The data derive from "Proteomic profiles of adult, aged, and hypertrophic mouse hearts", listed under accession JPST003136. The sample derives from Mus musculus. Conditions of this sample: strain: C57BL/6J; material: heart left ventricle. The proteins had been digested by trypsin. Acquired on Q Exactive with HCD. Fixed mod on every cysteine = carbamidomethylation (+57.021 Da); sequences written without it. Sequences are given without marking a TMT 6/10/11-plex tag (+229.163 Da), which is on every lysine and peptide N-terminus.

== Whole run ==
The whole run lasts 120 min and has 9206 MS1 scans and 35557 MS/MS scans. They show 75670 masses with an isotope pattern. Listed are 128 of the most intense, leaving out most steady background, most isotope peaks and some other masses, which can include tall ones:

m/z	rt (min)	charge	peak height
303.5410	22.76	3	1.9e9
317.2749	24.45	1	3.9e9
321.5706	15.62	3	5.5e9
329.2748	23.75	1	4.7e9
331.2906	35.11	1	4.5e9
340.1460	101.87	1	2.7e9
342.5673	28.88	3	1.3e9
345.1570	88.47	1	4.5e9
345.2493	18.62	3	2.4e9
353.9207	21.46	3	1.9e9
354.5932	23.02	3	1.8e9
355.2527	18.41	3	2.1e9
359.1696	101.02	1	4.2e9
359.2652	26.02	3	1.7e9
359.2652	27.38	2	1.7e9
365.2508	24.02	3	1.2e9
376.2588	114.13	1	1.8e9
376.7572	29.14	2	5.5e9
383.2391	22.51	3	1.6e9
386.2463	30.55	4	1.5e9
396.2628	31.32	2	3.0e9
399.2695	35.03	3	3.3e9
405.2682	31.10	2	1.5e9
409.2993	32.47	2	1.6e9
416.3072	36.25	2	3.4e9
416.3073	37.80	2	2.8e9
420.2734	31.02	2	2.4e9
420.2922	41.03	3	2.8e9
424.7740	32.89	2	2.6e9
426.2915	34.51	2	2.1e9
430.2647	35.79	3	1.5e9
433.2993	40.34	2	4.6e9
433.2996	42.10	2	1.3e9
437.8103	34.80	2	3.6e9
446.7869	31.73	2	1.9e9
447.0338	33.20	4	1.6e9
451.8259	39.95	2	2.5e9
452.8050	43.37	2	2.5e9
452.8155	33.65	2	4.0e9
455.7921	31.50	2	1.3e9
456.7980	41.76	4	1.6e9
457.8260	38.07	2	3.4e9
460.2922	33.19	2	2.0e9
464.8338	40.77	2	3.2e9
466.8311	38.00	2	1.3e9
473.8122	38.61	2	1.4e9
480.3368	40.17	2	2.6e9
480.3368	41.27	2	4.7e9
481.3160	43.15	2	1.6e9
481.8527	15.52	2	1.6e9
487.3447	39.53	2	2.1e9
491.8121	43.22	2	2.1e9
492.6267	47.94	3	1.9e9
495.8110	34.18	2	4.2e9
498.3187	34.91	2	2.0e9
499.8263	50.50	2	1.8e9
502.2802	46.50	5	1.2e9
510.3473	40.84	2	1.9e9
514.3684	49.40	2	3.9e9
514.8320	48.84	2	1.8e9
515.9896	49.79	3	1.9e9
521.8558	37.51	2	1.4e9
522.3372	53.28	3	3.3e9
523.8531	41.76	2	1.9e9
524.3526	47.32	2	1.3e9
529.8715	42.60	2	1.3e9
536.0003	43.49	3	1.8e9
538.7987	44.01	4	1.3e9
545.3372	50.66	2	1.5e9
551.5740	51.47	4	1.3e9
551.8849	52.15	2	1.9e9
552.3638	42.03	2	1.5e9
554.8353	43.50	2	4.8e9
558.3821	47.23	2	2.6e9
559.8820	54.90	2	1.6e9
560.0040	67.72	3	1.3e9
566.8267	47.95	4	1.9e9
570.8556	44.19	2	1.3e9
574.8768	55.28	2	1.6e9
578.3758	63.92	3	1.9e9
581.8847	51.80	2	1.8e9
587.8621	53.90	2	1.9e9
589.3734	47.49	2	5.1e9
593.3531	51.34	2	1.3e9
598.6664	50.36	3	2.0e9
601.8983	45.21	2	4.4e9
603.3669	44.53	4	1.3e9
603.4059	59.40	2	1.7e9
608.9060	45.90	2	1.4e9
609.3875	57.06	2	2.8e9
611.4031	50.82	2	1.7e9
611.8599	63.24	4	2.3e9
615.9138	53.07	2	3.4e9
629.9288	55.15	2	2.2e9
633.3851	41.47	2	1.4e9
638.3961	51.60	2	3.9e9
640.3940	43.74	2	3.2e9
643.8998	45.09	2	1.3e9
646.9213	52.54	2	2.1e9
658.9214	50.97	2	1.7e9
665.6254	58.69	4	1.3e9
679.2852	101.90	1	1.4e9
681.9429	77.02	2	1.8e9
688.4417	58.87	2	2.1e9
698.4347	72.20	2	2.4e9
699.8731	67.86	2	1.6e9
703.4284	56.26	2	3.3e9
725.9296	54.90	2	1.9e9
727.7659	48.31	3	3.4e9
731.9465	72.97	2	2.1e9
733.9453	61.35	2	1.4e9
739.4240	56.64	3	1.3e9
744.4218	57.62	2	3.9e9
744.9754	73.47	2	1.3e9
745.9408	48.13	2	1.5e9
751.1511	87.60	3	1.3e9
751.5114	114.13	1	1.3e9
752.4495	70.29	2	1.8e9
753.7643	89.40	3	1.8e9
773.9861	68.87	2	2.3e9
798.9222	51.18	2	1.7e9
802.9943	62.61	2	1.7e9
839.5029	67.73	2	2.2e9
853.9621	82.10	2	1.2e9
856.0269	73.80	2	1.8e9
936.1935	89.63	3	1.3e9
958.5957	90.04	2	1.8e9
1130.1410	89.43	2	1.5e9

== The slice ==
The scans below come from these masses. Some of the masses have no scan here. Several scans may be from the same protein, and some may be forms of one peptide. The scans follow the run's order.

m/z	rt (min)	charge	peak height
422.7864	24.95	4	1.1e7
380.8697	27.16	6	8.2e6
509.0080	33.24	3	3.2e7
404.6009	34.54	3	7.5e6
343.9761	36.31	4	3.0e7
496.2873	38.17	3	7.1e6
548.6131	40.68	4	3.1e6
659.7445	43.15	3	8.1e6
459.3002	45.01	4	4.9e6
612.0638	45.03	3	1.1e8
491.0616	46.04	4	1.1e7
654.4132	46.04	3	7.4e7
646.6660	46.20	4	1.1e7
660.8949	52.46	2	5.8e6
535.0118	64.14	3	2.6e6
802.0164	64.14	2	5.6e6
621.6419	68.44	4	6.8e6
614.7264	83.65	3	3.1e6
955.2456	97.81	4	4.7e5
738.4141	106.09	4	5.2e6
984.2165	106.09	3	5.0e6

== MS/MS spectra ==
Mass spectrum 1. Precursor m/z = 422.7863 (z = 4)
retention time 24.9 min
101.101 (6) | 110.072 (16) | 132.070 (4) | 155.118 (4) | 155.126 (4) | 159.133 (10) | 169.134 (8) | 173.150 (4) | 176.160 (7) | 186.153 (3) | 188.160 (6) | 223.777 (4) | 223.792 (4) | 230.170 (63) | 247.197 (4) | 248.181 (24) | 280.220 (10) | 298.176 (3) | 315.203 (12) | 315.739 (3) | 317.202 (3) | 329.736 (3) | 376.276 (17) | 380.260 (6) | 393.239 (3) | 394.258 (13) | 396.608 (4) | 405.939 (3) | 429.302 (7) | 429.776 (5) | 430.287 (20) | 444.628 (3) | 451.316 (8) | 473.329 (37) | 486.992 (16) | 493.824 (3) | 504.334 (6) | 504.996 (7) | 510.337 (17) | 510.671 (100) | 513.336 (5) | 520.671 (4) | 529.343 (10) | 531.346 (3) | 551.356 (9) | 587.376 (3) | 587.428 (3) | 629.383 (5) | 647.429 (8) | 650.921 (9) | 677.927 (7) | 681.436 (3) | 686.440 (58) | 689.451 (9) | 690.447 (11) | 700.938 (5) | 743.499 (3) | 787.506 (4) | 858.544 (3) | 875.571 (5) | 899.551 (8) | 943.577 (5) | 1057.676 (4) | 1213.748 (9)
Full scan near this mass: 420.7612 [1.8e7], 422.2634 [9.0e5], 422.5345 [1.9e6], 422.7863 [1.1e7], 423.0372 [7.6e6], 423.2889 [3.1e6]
Top hit: KAEAKPK [0.99]
Labelled peaks: whole tag 230.170 | b(2)(2+) 329.736 | y(1) 376.276 | b(3)(2+) 394.258 | b(5)(3+) 405.939 | b(4)(2+) 429.776 | y(4)(2+) 451.316 | y(2) 473.329 | y(6)(2+) 551.356 | b(1) 587.428 | b(3) 787.506 | b(4) 858.544

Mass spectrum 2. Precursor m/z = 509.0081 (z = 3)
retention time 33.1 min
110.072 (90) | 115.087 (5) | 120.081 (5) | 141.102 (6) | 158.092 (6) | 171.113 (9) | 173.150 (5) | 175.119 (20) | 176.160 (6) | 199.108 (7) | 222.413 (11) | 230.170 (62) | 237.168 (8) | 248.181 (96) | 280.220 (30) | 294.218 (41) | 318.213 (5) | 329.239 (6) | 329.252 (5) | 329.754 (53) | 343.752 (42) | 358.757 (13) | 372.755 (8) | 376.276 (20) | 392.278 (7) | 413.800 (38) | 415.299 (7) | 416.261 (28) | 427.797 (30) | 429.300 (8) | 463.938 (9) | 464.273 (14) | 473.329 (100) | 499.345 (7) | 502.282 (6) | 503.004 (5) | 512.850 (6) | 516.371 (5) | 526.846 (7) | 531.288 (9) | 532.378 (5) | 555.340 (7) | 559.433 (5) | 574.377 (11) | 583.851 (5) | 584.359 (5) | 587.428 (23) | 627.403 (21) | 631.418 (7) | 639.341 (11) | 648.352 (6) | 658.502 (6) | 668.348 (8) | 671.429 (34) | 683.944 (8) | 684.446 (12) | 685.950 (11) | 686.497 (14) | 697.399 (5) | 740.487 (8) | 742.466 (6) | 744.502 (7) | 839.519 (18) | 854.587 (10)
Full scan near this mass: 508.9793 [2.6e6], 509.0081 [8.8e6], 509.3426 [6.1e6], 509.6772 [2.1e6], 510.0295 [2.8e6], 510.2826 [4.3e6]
Top hit: KVPAPTPK [0.99]
Labelled peaks: whole tag 230.170 | y(2)(2+) 237.168 | b(1)(2+) 294.218 | b(2)(2+) 343.752 | y(1) 376.276 | b(3)(2+) 392.278 | b(4)(2+) 427.797 | y(2) 473.329 | p-18(3+) 503.004 | b(6)(2+) 526.846 | a(1) 559.433 | y(3) 574.377 | b(1) 587.428 | a(2) 658.502 | y(4) 671.429 | b(2) 686.497 | y(5) 742.466 | y(6) 839.519 | b(4) 854.587

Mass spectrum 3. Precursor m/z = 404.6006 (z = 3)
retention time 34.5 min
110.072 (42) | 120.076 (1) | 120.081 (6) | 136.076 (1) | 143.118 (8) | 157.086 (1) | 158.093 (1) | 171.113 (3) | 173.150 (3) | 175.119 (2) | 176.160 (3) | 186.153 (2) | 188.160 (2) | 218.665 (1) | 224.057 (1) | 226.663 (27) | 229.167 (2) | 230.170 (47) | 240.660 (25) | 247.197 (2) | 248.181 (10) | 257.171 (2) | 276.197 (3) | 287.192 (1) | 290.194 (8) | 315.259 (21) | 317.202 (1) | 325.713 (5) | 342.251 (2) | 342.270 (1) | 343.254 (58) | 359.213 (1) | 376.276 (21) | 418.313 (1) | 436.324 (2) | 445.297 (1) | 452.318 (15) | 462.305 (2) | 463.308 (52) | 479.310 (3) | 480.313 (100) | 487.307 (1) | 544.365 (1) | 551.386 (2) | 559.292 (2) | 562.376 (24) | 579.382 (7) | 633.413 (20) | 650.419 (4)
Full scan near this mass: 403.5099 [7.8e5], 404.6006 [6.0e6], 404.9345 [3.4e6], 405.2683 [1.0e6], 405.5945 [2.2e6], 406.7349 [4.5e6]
Top hit: IHVAVSK [0.99]
Labelled peaks: Imm-H 110.072 | int. VA-28 143.118 | int. VA 171.113 | whole tag 230.170 | b(2)(2+) 240.660 | b(3)(2+) 290.194 | a(1) 315.259 | b(4)(2+) 325.713 | b(1) 343.254 | y(1) 376.276 | y(2)-18 445.297 | a(2) 452.318 | b(2)-18 462.305 | y(2) 463.308 | b(2) 480.313 | y(3)-18 544.365 | a(3) 551.386 | y(3) 562.376 | b(3) 579.382 | y(4) 633.413 | b(4) 650.419

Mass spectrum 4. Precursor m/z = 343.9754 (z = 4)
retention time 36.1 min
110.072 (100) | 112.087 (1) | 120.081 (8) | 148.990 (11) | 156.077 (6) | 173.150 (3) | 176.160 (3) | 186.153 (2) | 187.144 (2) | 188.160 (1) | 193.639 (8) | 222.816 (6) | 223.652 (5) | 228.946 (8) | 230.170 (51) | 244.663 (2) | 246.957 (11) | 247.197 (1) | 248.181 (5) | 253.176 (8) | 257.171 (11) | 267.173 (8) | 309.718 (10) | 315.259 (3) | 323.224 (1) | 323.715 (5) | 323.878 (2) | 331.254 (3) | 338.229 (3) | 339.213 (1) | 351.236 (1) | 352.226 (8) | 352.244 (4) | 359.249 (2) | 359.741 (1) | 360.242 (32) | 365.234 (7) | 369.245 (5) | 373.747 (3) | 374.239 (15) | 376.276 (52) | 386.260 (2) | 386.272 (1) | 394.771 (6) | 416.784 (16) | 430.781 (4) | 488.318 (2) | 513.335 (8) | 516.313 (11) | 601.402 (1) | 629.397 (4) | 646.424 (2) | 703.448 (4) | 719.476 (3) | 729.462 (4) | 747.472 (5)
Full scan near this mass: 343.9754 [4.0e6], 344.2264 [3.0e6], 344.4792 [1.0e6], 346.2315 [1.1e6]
Top hit: RFLTLHK [0.99]
Labelled peaks: Imm-H 110.072 | Imm-R-17 112.087 | Imm-F 120.081 | b(1)(2+) 193.639 | whole tag 230.170 | y(2)(2+) 257.171 | b(2)(2+) 267.173 | b(3)(2+) 323.715 | y(1)-17 359.249 | b(4)-18(2+) 365.234 | b(4)(2+) 374.239 | y(1) 376.276 | b(1) 386.272 | b(5)(2+) 430.781 | y(2) 513.335 | b(2)-17 516.313 | b(3)-17 629.397 | b(3) 646.424 | a(4) 719.476 | b(4)-18 729.462 | b(4) 747.472

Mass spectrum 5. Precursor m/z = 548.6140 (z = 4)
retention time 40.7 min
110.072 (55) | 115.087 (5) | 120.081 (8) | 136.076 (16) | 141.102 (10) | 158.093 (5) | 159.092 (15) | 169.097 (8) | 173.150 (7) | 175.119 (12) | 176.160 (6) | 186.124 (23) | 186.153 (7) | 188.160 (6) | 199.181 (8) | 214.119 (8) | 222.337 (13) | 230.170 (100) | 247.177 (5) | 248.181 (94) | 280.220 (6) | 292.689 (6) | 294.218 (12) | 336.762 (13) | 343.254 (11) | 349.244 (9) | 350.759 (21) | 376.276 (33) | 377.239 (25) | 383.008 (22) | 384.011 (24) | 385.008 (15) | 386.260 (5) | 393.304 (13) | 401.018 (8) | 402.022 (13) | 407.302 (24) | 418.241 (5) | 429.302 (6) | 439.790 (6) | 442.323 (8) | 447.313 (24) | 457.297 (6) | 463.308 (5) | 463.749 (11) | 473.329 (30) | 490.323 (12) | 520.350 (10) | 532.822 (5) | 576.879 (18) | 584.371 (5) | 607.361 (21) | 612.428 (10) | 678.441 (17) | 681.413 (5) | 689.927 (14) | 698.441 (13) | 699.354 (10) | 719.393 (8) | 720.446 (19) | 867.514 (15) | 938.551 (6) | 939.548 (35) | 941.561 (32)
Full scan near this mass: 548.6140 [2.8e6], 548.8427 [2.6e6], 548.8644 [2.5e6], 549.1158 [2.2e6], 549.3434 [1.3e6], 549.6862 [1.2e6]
Top hit: KLLPEPKPQPK [0.99]
Labelled peaks: whole tag 230.170 | b(1)(2+) 294.218 | b(2)(2+) 350.759 | y(1) 376.276 | b(3)(2+) 407.302 | b(4)-17(2+) 447.313 | y(2) 473.329 | b(5)(2+) 520.350 | y(6)(2+) 576.879 | y(4)-17 681.413 | y(8)(2+) 689.927 | y(4) 698.441

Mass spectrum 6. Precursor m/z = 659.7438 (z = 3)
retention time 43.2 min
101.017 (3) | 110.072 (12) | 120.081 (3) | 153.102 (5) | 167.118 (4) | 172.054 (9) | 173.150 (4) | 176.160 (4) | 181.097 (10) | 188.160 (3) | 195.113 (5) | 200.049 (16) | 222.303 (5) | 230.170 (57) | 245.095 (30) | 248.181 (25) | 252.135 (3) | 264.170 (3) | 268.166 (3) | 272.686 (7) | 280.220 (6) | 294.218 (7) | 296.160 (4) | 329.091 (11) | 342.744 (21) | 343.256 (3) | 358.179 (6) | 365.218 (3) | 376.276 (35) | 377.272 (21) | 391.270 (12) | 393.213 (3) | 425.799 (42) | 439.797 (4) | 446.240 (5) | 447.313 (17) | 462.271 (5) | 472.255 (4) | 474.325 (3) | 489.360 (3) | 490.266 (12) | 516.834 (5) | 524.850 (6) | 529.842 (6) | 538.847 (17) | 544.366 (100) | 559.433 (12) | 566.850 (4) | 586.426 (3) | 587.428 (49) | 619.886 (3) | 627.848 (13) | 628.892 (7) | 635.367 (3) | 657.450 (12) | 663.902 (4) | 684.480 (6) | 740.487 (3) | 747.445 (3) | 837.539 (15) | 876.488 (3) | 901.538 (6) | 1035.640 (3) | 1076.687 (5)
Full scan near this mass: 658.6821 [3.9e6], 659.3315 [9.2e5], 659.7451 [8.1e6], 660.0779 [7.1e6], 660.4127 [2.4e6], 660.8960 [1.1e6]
Top hit: KPPPPTPM[Oxidation]IPAK [0.99]
Labelled peaks: int. PP-28 167.118 | int. PP 195.113 | whole tag 230.170 | int. PM[Oxidation] 245.095 | y(3)-17(2+) 264.170 | y(3)(2+) 272.686 | b(1)(2+) 294.218 | int. PPT 296.160 | b(2)(2+) 342.744 | int. PM[Oxidation]I 358.179 | y(1) 376.276 | b(3)(2+) 391.270 | int. PPPT 393.213 | b(4)(2+) 439.797 | y(2) 447.313 | int. PPPPT 490.266 | b(6)-18(2+) 529.842 | b(6)(2+) 538.847 | y(3) 544.366 | a(1) 559.433 | b(1) 587.428 | y(4) 657.450 | b(2) 684.480 | y(5)-64 740.487 | y(6)-64 837.539 | y(6) 901.538 | y(8)-64 1035.640 | b(6) 1076.687

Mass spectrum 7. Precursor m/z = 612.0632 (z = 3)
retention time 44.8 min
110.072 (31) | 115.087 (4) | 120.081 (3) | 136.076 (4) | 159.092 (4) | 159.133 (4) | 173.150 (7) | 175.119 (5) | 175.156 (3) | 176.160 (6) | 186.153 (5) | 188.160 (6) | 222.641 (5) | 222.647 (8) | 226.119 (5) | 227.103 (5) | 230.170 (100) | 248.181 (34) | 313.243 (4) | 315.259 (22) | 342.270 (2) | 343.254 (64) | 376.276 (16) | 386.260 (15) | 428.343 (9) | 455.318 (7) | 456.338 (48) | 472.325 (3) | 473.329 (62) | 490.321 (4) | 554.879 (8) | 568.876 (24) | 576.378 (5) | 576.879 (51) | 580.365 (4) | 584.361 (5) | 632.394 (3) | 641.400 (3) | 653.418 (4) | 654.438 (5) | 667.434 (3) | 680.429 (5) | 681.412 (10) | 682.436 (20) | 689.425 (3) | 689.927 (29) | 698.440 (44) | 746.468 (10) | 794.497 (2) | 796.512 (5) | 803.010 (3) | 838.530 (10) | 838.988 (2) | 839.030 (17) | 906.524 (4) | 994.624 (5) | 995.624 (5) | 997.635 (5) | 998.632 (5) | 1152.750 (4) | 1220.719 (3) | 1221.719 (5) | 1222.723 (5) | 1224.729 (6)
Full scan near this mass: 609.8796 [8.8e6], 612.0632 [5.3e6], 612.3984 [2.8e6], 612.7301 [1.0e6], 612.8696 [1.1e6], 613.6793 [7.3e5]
Compared with scan 5, this peptide measures about 357.26 Da lighter. Recurring here: scan 5's y(1), y(2), y(4), y(6)(2+) and y(8)(2+).
Top hit: LLPEPKPQPK [0.99]
Labelled peaks: int. PQ 226.119 | int. PE 227.103 | whole tag 230.170 | a(1) 315.259 | b(1) 343.254 | y(1) 376.276 | a(2) 428.343 | y(2)-18 455.318 | b(2) 456.338 | y(2) 473.329 | b(6)(2+) 568.876 | y(6)(2+) 576.879 | y(3)-17 584.361 | y(7)-18(2+) 632.394 | y(7)(2+) 641.400 | a(4) 654.438 | y(4)-18 680.429 | y(4)-17 681.412 | b(4) 682.436 | y(8)(2+) 689.927 | y(4) 698.440 | y(9)(2+) 746.468 | int. PEPKPQ 906.524 | y(6) 1152.750

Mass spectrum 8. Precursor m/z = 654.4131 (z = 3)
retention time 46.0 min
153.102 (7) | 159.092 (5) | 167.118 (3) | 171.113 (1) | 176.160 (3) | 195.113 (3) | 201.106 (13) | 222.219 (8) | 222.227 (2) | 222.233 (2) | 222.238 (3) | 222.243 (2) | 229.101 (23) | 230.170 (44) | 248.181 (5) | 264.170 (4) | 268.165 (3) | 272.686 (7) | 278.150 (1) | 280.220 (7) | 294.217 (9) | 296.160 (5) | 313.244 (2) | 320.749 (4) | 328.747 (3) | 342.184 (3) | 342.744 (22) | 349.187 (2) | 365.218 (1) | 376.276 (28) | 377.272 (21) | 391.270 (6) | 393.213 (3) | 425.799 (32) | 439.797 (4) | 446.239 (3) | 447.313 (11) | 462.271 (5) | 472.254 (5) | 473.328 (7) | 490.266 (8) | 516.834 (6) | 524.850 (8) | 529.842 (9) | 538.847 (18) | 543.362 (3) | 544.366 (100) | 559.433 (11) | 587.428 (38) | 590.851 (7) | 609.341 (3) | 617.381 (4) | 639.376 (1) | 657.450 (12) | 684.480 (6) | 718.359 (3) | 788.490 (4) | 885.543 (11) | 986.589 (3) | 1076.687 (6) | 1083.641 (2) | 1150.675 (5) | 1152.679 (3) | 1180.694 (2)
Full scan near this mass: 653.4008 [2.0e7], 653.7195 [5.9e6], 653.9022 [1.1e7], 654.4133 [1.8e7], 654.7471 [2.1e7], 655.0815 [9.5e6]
Relative to scan 6, the neutral mass is about 15.99 Da lighter. Recurring here: scan 6's b(4)(2+), b(6), b(6)(2+), y(1), y(2), y(3), y(3)(2+) and y(4). Shifted by that mass: scan 6's y(6) to 885.543.
Top hit: KPPPPTPMIPAK [0.99]
Labelled peaks: int. PP-28 167.118 | int. PP 195.113 | int. PM-28 201.106 | int. PM 229.101 | whole tag 230.170 | y(3)-17(2+) 264.170 | y(3)(2+) 272.686 | int. PPT-18 278.150 | b(1)(2+) 294.217 | int. PPT 296.160 | int. PMI 342.184 | b(2)(2+) 342.744 | y(1) 376.276 | b(3)(2+) 391.270 | int. PPPT 393.213 | b(4)(2+) 439.797 | y(2) 447.313 | int. PPPPT 490.266 | b(6)-18(2+) 529.842 | b(6)(2+) 538.847 | y(3) 544.366 | a(1) 559.433 | b(1) 587.428 | y(9)(2+) 590.851 | y(10)(2+) 639.376 | y(4) 657.450 | b(2) 684.480 | y(5) 788.490 | y(6) 885.543 | y(7) 986.589 | b(6) 1076.687 | y(8) 1083.641 | y(9) 1180.694

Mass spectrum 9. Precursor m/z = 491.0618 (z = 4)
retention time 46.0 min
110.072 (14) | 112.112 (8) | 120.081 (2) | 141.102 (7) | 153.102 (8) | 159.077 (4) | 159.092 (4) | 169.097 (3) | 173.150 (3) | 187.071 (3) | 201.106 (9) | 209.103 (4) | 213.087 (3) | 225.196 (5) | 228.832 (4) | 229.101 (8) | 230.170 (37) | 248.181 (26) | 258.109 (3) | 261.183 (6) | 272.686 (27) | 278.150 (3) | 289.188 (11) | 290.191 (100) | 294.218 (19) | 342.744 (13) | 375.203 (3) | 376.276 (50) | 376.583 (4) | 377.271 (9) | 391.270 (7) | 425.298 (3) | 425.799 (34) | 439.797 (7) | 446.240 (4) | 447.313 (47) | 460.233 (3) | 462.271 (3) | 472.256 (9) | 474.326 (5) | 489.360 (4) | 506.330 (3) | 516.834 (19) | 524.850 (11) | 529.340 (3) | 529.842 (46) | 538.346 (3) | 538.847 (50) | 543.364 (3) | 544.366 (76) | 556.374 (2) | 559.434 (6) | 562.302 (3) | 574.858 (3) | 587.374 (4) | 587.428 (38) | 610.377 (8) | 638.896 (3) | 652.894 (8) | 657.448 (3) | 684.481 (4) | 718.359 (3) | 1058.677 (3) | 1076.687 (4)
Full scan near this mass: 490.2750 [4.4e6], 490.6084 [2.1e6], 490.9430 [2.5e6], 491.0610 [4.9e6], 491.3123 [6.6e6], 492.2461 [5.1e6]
The same neutral mass as scan 8, in a different charge state and at about the same time. Shared peaks include scan 8's b(4)(2+), b(6), b(6)(2+), y(1), y(2), y(3), y(3)(2+) and y(4).
Top hit: KPPPPTPMIPAK [0.99]
Labelled peaks: int. PA-28 141.102 | int. PA 169.097 | int. PM-28 201.106 | int. PM 229.101 | whole tag 230.170 | y(3)(2+) 272.686 | b(1)(2+) 294.218 | b(2)(2+) 342.744 | y(1) 376.276 | b(3)(2+) 391.270 | b(4)(2+) 439.797 | y(2) 447.313 | b(6)-18(2+) 529.842 | b(6)(2+) 538.847 | y(3) 544.366 | a(1) 559.434 | b(7)(2+) 587.374 | b(1) 587.428 | b(8)(2+) 652.894 | y(4) 657.448 | b(2) 684.481 | b(6)-18 1058.677 | b(6) 1076.687

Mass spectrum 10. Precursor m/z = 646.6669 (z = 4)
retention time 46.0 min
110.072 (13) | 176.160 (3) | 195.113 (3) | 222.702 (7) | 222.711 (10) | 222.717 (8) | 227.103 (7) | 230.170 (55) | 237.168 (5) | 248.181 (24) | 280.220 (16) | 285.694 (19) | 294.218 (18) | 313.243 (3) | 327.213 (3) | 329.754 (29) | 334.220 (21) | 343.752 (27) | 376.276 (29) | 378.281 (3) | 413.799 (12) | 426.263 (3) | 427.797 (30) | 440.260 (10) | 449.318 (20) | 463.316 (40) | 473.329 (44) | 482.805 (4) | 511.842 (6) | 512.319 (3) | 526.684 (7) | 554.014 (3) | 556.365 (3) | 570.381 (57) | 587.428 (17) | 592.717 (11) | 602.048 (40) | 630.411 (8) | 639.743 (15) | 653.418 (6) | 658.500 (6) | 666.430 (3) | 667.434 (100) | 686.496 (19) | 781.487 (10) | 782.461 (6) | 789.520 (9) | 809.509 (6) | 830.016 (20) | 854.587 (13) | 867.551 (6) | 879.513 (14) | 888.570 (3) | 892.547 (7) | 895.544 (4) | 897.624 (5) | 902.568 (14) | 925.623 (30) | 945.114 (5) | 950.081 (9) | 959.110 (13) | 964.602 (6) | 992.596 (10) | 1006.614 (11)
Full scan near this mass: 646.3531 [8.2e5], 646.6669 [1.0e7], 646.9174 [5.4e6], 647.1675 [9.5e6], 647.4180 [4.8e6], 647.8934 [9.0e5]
Top hit: KVPAAPPTKPEIPPPK [0.99]
Labelled peaks: int. PP 195.113 | int. PE 227.103 | whole tag 230.170 | y(2)(2+) 237.168 | y(3)(2+) 285.694 | b(1)(2+) 294.218 | y(4)(2+) 334.220 | b(2)(2+) 343.752 | y(1) 376.276 | b(4)(2+) 427.797 | b(5)(2+) 463.316 | y(2) 473.329 | b(6)(2+) 511.842 | b(9)(3+) 526.684 | int. PTK 556.365 | y(3) 570.381 | b(1) 587.428 | b(11)(3+) 602.048 | b(12)(3+) 639.743 | int. PPTK 653.418 | a(2) 658.500 | y(4) 667.434 | b(2) 686.496 | y(10)(2+) 781.487 | int. PTKPE 782.461 | b(9)(2+) 789.520 | y(11)(2+) 830.016 | b(4) 854.587 | int. PPTKPE 879.513 | int. PTKPEI 895.544 | a(5) 897.624 | b(11)(2+) 902.568 | b(5) 925.623 | b(12)(2+) 959.110 | y(7) 1006.614

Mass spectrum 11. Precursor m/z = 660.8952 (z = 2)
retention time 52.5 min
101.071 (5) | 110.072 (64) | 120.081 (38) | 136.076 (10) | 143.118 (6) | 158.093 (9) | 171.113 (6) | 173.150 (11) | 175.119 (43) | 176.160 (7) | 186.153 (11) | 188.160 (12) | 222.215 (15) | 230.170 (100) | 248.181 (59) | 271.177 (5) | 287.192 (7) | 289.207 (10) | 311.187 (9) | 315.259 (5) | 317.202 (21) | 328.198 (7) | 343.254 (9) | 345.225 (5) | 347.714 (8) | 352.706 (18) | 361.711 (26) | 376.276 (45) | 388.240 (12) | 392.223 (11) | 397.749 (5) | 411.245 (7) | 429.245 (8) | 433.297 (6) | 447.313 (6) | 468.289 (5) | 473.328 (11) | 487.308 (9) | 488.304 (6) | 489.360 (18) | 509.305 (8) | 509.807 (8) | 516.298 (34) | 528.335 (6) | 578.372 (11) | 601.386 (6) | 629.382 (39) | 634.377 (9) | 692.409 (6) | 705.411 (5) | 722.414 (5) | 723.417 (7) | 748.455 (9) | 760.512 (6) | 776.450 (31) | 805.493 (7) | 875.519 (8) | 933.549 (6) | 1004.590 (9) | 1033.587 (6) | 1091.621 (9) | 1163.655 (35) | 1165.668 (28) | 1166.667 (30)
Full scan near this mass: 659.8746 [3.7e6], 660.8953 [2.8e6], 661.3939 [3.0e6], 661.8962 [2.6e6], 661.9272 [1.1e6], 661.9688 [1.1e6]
Top hit: SAQLFVTGIR [0.99]
Labelled peaks: Imm-Q 101.071 | Imm-F 120.081 | y(1)-17 158.093 | y(1) 175.119 | whole tag 230.170 | y(2)-17 271.177 | a(1) 289.207 | b(1) 317.202 | y(3)-17 328.198 | y(3) 345.225 | b(2) 388.240 | y(4)-17 429.245 | a(3) 488.304 | b(3) 516.298 | a(4) 601.386 | b(4) 629.382 | y(6) 692.409 | a(5) 748.455 | b(5) 776.450 | y(7) 805.493 | b(6) 875.519 | y(8) 933.549 | y(9) 1004.590 | b(8) 1033.587

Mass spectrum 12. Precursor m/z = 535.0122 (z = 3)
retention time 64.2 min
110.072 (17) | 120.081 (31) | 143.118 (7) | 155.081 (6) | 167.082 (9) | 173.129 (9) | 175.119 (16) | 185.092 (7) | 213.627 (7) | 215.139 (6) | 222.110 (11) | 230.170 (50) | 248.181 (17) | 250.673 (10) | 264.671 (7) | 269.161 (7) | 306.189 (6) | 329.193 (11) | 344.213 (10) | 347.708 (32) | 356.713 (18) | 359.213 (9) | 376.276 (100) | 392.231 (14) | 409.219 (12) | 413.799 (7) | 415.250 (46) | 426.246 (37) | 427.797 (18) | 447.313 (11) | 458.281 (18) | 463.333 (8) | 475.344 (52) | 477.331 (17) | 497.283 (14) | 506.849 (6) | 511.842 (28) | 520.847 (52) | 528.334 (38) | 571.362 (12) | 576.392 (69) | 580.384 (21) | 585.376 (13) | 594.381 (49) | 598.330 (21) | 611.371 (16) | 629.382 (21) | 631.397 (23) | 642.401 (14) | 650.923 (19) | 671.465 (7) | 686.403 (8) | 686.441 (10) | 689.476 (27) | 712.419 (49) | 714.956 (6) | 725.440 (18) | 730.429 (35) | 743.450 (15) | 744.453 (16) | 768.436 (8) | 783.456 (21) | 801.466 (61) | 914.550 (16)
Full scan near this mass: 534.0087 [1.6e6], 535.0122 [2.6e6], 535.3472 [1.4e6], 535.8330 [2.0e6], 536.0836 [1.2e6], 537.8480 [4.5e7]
Top hit: NAITTAILTVK [0.99]
Labelled peaks: int. IT 215.139 | whole tag 230.170 | b(1) 344.213 | y(1) 376.276 | b(2) 415.250 | y(2) 475.344 | b(3) 528.334 | y(3) 576.392 | b(4)-18 611.371 | b(4) 629.382 | y(4)-18 671.465 | y(4) 689.476 | b(5)-18 712.419 | b(5) 730.429 | b(6)-18 783.456 | b(6) 801.466 | b(7) 914.550

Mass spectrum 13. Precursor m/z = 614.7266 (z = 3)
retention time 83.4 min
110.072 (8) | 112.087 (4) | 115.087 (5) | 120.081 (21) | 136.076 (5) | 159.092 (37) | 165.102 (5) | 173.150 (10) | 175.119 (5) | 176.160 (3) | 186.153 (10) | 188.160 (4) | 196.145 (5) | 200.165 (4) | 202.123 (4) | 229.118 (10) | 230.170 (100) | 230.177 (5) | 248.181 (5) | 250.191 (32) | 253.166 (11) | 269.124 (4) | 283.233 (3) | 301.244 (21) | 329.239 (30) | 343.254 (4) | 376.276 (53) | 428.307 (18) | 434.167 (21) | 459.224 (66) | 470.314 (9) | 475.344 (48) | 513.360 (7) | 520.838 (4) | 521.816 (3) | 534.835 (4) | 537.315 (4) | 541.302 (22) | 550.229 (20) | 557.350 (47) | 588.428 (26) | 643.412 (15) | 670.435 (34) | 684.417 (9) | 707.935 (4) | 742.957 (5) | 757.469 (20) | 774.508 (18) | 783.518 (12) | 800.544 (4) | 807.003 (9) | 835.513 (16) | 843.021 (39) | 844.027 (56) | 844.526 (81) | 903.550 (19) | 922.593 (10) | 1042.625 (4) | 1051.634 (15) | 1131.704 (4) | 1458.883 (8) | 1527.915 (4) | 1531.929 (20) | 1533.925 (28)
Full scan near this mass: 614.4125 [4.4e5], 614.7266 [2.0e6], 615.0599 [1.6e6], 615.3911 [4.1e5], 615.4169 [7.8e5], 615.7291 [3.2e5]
Top hit: VVEIIREWLVK [0.99]
Labelled peaks: Imm-R-17 112.087 | Imm-W 159.092 | whole tag 230.170 | a(1) 301.244 | b(1) 329.239 | y(1) 376.276 | b(2) 428.307 | b(6)(2+) 470.314 | y(2) 475.344 | y(6)-17(2+) 521.816 | b(7)(2+) 534.835 | b(3) 557.350 | y(3) 588.428 | y(8)(2+) 643.412 | b(4) 670.435 | b(9)(2+) 684.417 | y(9)(2+) 707.935 | y(10)(2+) 757.469 | y(4) 774.508 | b(5) 783.518 | y(5) 903.550 | b(6)-17 922.593 | y(6)-17 1042.625 | b(7)-17 1051.634

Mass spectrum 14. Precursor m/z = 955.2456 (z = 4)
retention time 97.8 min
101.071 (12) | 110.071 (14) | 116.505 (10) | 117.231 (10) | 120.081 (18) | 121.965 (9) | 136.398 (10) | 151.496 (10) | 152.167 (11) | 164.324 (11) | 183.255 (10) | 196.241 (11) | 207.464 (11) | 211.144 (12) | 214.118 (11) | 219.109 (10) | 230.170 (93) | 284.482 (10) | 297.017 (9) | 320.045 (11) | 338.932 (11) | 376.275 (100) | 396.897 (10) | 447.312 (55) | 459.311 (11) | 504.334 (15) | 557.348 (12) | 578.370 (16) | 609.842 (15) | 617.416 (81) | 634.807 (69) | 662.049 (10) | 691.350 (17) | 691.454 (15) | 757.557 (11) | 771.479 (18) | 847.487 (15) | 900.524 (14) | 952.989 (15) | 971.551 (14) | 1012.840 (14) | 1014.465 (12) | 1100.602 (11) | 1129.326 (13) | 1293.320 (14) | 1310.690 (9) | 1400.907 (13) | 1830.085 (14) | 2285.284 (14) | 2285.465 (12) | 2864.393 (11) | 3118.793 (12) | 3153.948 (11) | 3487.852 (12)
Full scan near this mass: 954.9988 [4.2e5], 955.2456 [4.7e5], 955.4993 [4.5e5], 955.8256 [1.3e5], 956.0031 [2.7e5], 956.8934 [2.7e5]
Top hit: DIVLTEAESVGSSAIFECLVSPSTAITTWM[Oxidation]K as its M+1 isotope [0.60]
Labelled peaks: Imm-F 120.081 | whole tag 230.170 | y(1) 376.275 | y(2)-64 459.311 | b(3) 557.348 | b(5) 771.479 | y(5)-64 847.487 | b(6) 900.524 | b(7) 971.551 | b(8) 1100.602

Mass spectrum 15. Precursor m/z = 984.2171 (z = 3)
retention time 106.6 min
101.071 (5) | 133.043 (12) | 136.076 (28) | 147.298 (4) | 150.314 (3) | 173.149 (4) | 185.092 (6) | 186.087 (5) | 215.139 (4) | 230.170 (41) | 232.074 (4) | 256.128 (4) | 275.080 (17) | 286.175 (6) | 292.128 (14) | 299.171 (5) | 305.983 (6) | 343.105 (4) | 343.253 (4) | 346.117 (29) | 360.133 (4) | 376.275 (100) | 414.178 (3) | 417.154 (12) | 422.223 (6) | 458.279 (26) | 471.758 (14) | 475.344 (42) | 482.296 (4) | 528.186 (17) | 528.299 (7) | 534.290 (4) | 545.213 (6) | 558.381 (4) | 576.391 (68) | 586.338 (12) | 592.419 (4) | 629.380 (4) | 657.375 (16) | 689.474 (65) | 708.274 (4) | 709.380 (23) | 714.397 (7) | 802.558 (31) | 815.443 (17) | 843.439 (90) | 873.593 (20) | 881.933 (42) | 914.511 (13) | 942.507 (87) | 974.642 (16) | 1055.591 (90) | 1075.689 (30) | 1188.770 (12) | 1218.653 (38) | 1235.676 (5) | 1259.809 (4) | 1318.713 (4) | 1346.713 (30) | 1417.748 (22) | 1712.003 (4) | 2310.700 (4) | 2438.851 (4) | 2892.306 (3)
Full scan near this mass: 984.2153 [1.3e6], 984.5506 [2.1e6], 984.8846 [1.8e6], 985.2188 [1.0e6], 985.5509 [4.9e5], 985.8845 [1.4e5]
Against scan 12, the neutral mass is about 1347.61 Da heavier. The peaks in common include that scan's y(1), y(2), y(3) and y(4).
Top hit: LDQAGEVLYQACNAITTAILTVK [0.99]
Labelled peaks: Imm-Q 101.071 | Imm-C(cam) 133.043 | Imm-Y 136.076 | int. NA 186.087 | int. IT 215.139 | whole tag 230.170 | int. AC 232.074 | int. CN 275.080 | int. AIT 286.175 | int. YQ 292.128 | int. NAI 299.171 | b(1) 343.253 | int. ACN 346.117 | int. QAC 360.133 | y(1) 376.275 | int. ACNA 417.154 | b(2) 458.279 | y(2) 475.344 | y(3)-18 558.381 | y(3) 576.391 | b(3) 586.338 | a(4) 629.380 | b(4) 657.375 | y(4) 689.474 | b(5) 714.397 | y(5) 802.558 | a(6) 815.443 | b(6) 843.439 | y(6) 873.593 | a(7) 914.511 | b(7) 942.507 | y(7) 974.642 | b(8) 1055.591 | y(8) 1075.689 | y(9) 1188.770 | b(9) 1218.653 | y(10) 1259.809 | a(10) 1318.713 | b(10) 1346.713 | b(11) 1417.748

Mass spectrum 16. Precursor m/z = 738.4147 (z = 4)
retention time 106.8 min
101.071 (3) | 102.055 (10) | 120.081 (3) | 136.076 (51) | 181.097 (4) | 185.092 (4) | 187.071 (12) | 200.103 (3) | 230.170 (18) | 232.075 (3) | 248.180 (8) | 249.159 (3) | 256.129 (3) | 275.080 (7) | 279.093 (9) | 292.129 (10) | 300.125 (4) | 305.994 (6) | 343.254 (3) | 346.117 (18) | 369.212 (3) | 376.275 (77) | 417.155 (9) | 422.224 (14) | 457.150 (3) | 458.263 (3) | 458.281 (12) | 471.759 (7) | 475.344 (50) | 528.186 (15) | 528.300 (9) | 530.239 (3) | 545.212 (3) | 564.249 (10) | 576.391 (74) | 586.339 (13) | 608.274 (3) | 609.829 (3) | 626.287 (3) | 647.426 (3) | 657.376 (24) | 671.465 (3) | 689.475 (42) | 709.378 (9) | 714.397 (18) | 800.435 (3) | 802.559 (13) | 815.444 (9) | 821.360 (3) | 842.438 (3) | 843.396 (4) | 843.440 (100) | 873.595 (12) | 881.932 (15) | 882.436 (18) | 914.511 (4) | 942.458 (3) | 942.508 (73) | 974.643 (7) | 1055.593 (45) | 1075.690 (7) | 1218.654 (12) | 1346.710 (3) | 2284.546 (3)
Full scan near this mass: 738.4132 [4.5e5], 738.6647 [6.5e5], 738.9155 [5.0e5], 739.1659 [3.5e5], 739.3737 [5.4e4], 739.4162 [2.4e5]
The same neutral mass as scan 15, at another charge and at about the same time. Recurring here: that scan's y(1), y(2), y(3), y(4), y(5), y(6), y(7) and y(8).
Top hit: LDQAGEVLYQACNAITTAILTVK [0.99]
Labelled peaks: Imm-Q 101.071 | Imm-E 102.055 | Imm-Y 136.076 | int. GE 187.071 | int. QA 200.103 | whole tag 230.170 | int. AC 232.075 | int. CN 275.080 | int. YQ 292.129 | b(1) 343.254 | int. ACN 346.117 | y(1) 376.275 | int. ACNA 417.155 | b(2) 458.281 | y(2) 475.344 | y(3) 576.391 | b(3) 586.339 | b(4) 657.376 | y(4)-18 671.465 | y(4) 689.475 | b(5) 714.397 | y(5) 802.559 | a(6) 815.444 | b(6) 843.440 | y(6) 873.595 | a(7) 914.511 | b(7) 942.508 | y(7) 974.643 | b(8) 1055.593 | y(8) 1075.690 | b(9) 1218.654 | b(10) 1346.710

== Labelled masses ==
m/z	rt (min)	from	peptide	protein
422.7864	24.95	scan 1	KAEAKPK	Ttn
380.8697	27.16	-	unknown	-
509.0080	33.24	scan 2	KVPAPTPK	Ttn
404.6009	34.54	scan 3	IHVAVSK	Ttn
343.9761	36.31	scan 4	RFLTLHK	Ttn
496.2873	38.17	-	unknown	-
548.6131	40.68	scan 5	KLLPEPKPQPK	Ttn
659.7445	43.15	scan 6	KPPPPTPM[Oxidation]IPAK	Ttn
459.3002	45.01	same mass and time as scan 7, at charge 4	LLPEPKPQPK	Ttn
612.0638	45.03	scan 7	LLPEPKPQPK	Ttn
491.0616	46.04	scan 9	KPPPPTPMIPAK	Ttn
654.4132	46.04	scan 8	KPPPPTPMIPAK	Ttn
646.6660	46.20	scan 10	KVPAAPPTKPEIPPPK	Ttn
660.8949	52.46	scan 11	SAQLFVTGIR	Ttn
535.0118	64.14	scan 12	NAITTAILTVK	Ttn
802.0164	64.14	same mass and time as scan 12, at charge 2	NAITTAILTVK	Ttn
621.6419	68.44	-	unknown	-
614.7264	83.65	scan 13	VVEIIREWLVK	Ttn
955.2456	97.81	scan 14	DIVLTEAESVGSSAIFECLVSPSTAITTWM[Oxidation]K as its M+1 isotope (uncertain)	Ttn, if the peptide is right
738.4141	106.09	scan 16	LDQAGEVLYQACNAITTAILTVK	Ttn
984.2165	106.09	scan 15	LDQAGEVLYQACNAITTAILTVK	Ttn

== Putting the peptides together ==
- Scans 1, 2, 3, 4, 5, 6, 7, 8, 9, 10, 11, 12, 13, 15 and 16: 12 peptides of Titin (Ttn, A2ASS6). These scans cover residues 9900-9911, 10160-10166, 10948-10955, 11884-11899, 12725-12735, 12846-12852, 13089-13099, 13240-13246, 13249-13271 and 13353-13362 of its 35213 residues. Scan 14 may belong here too.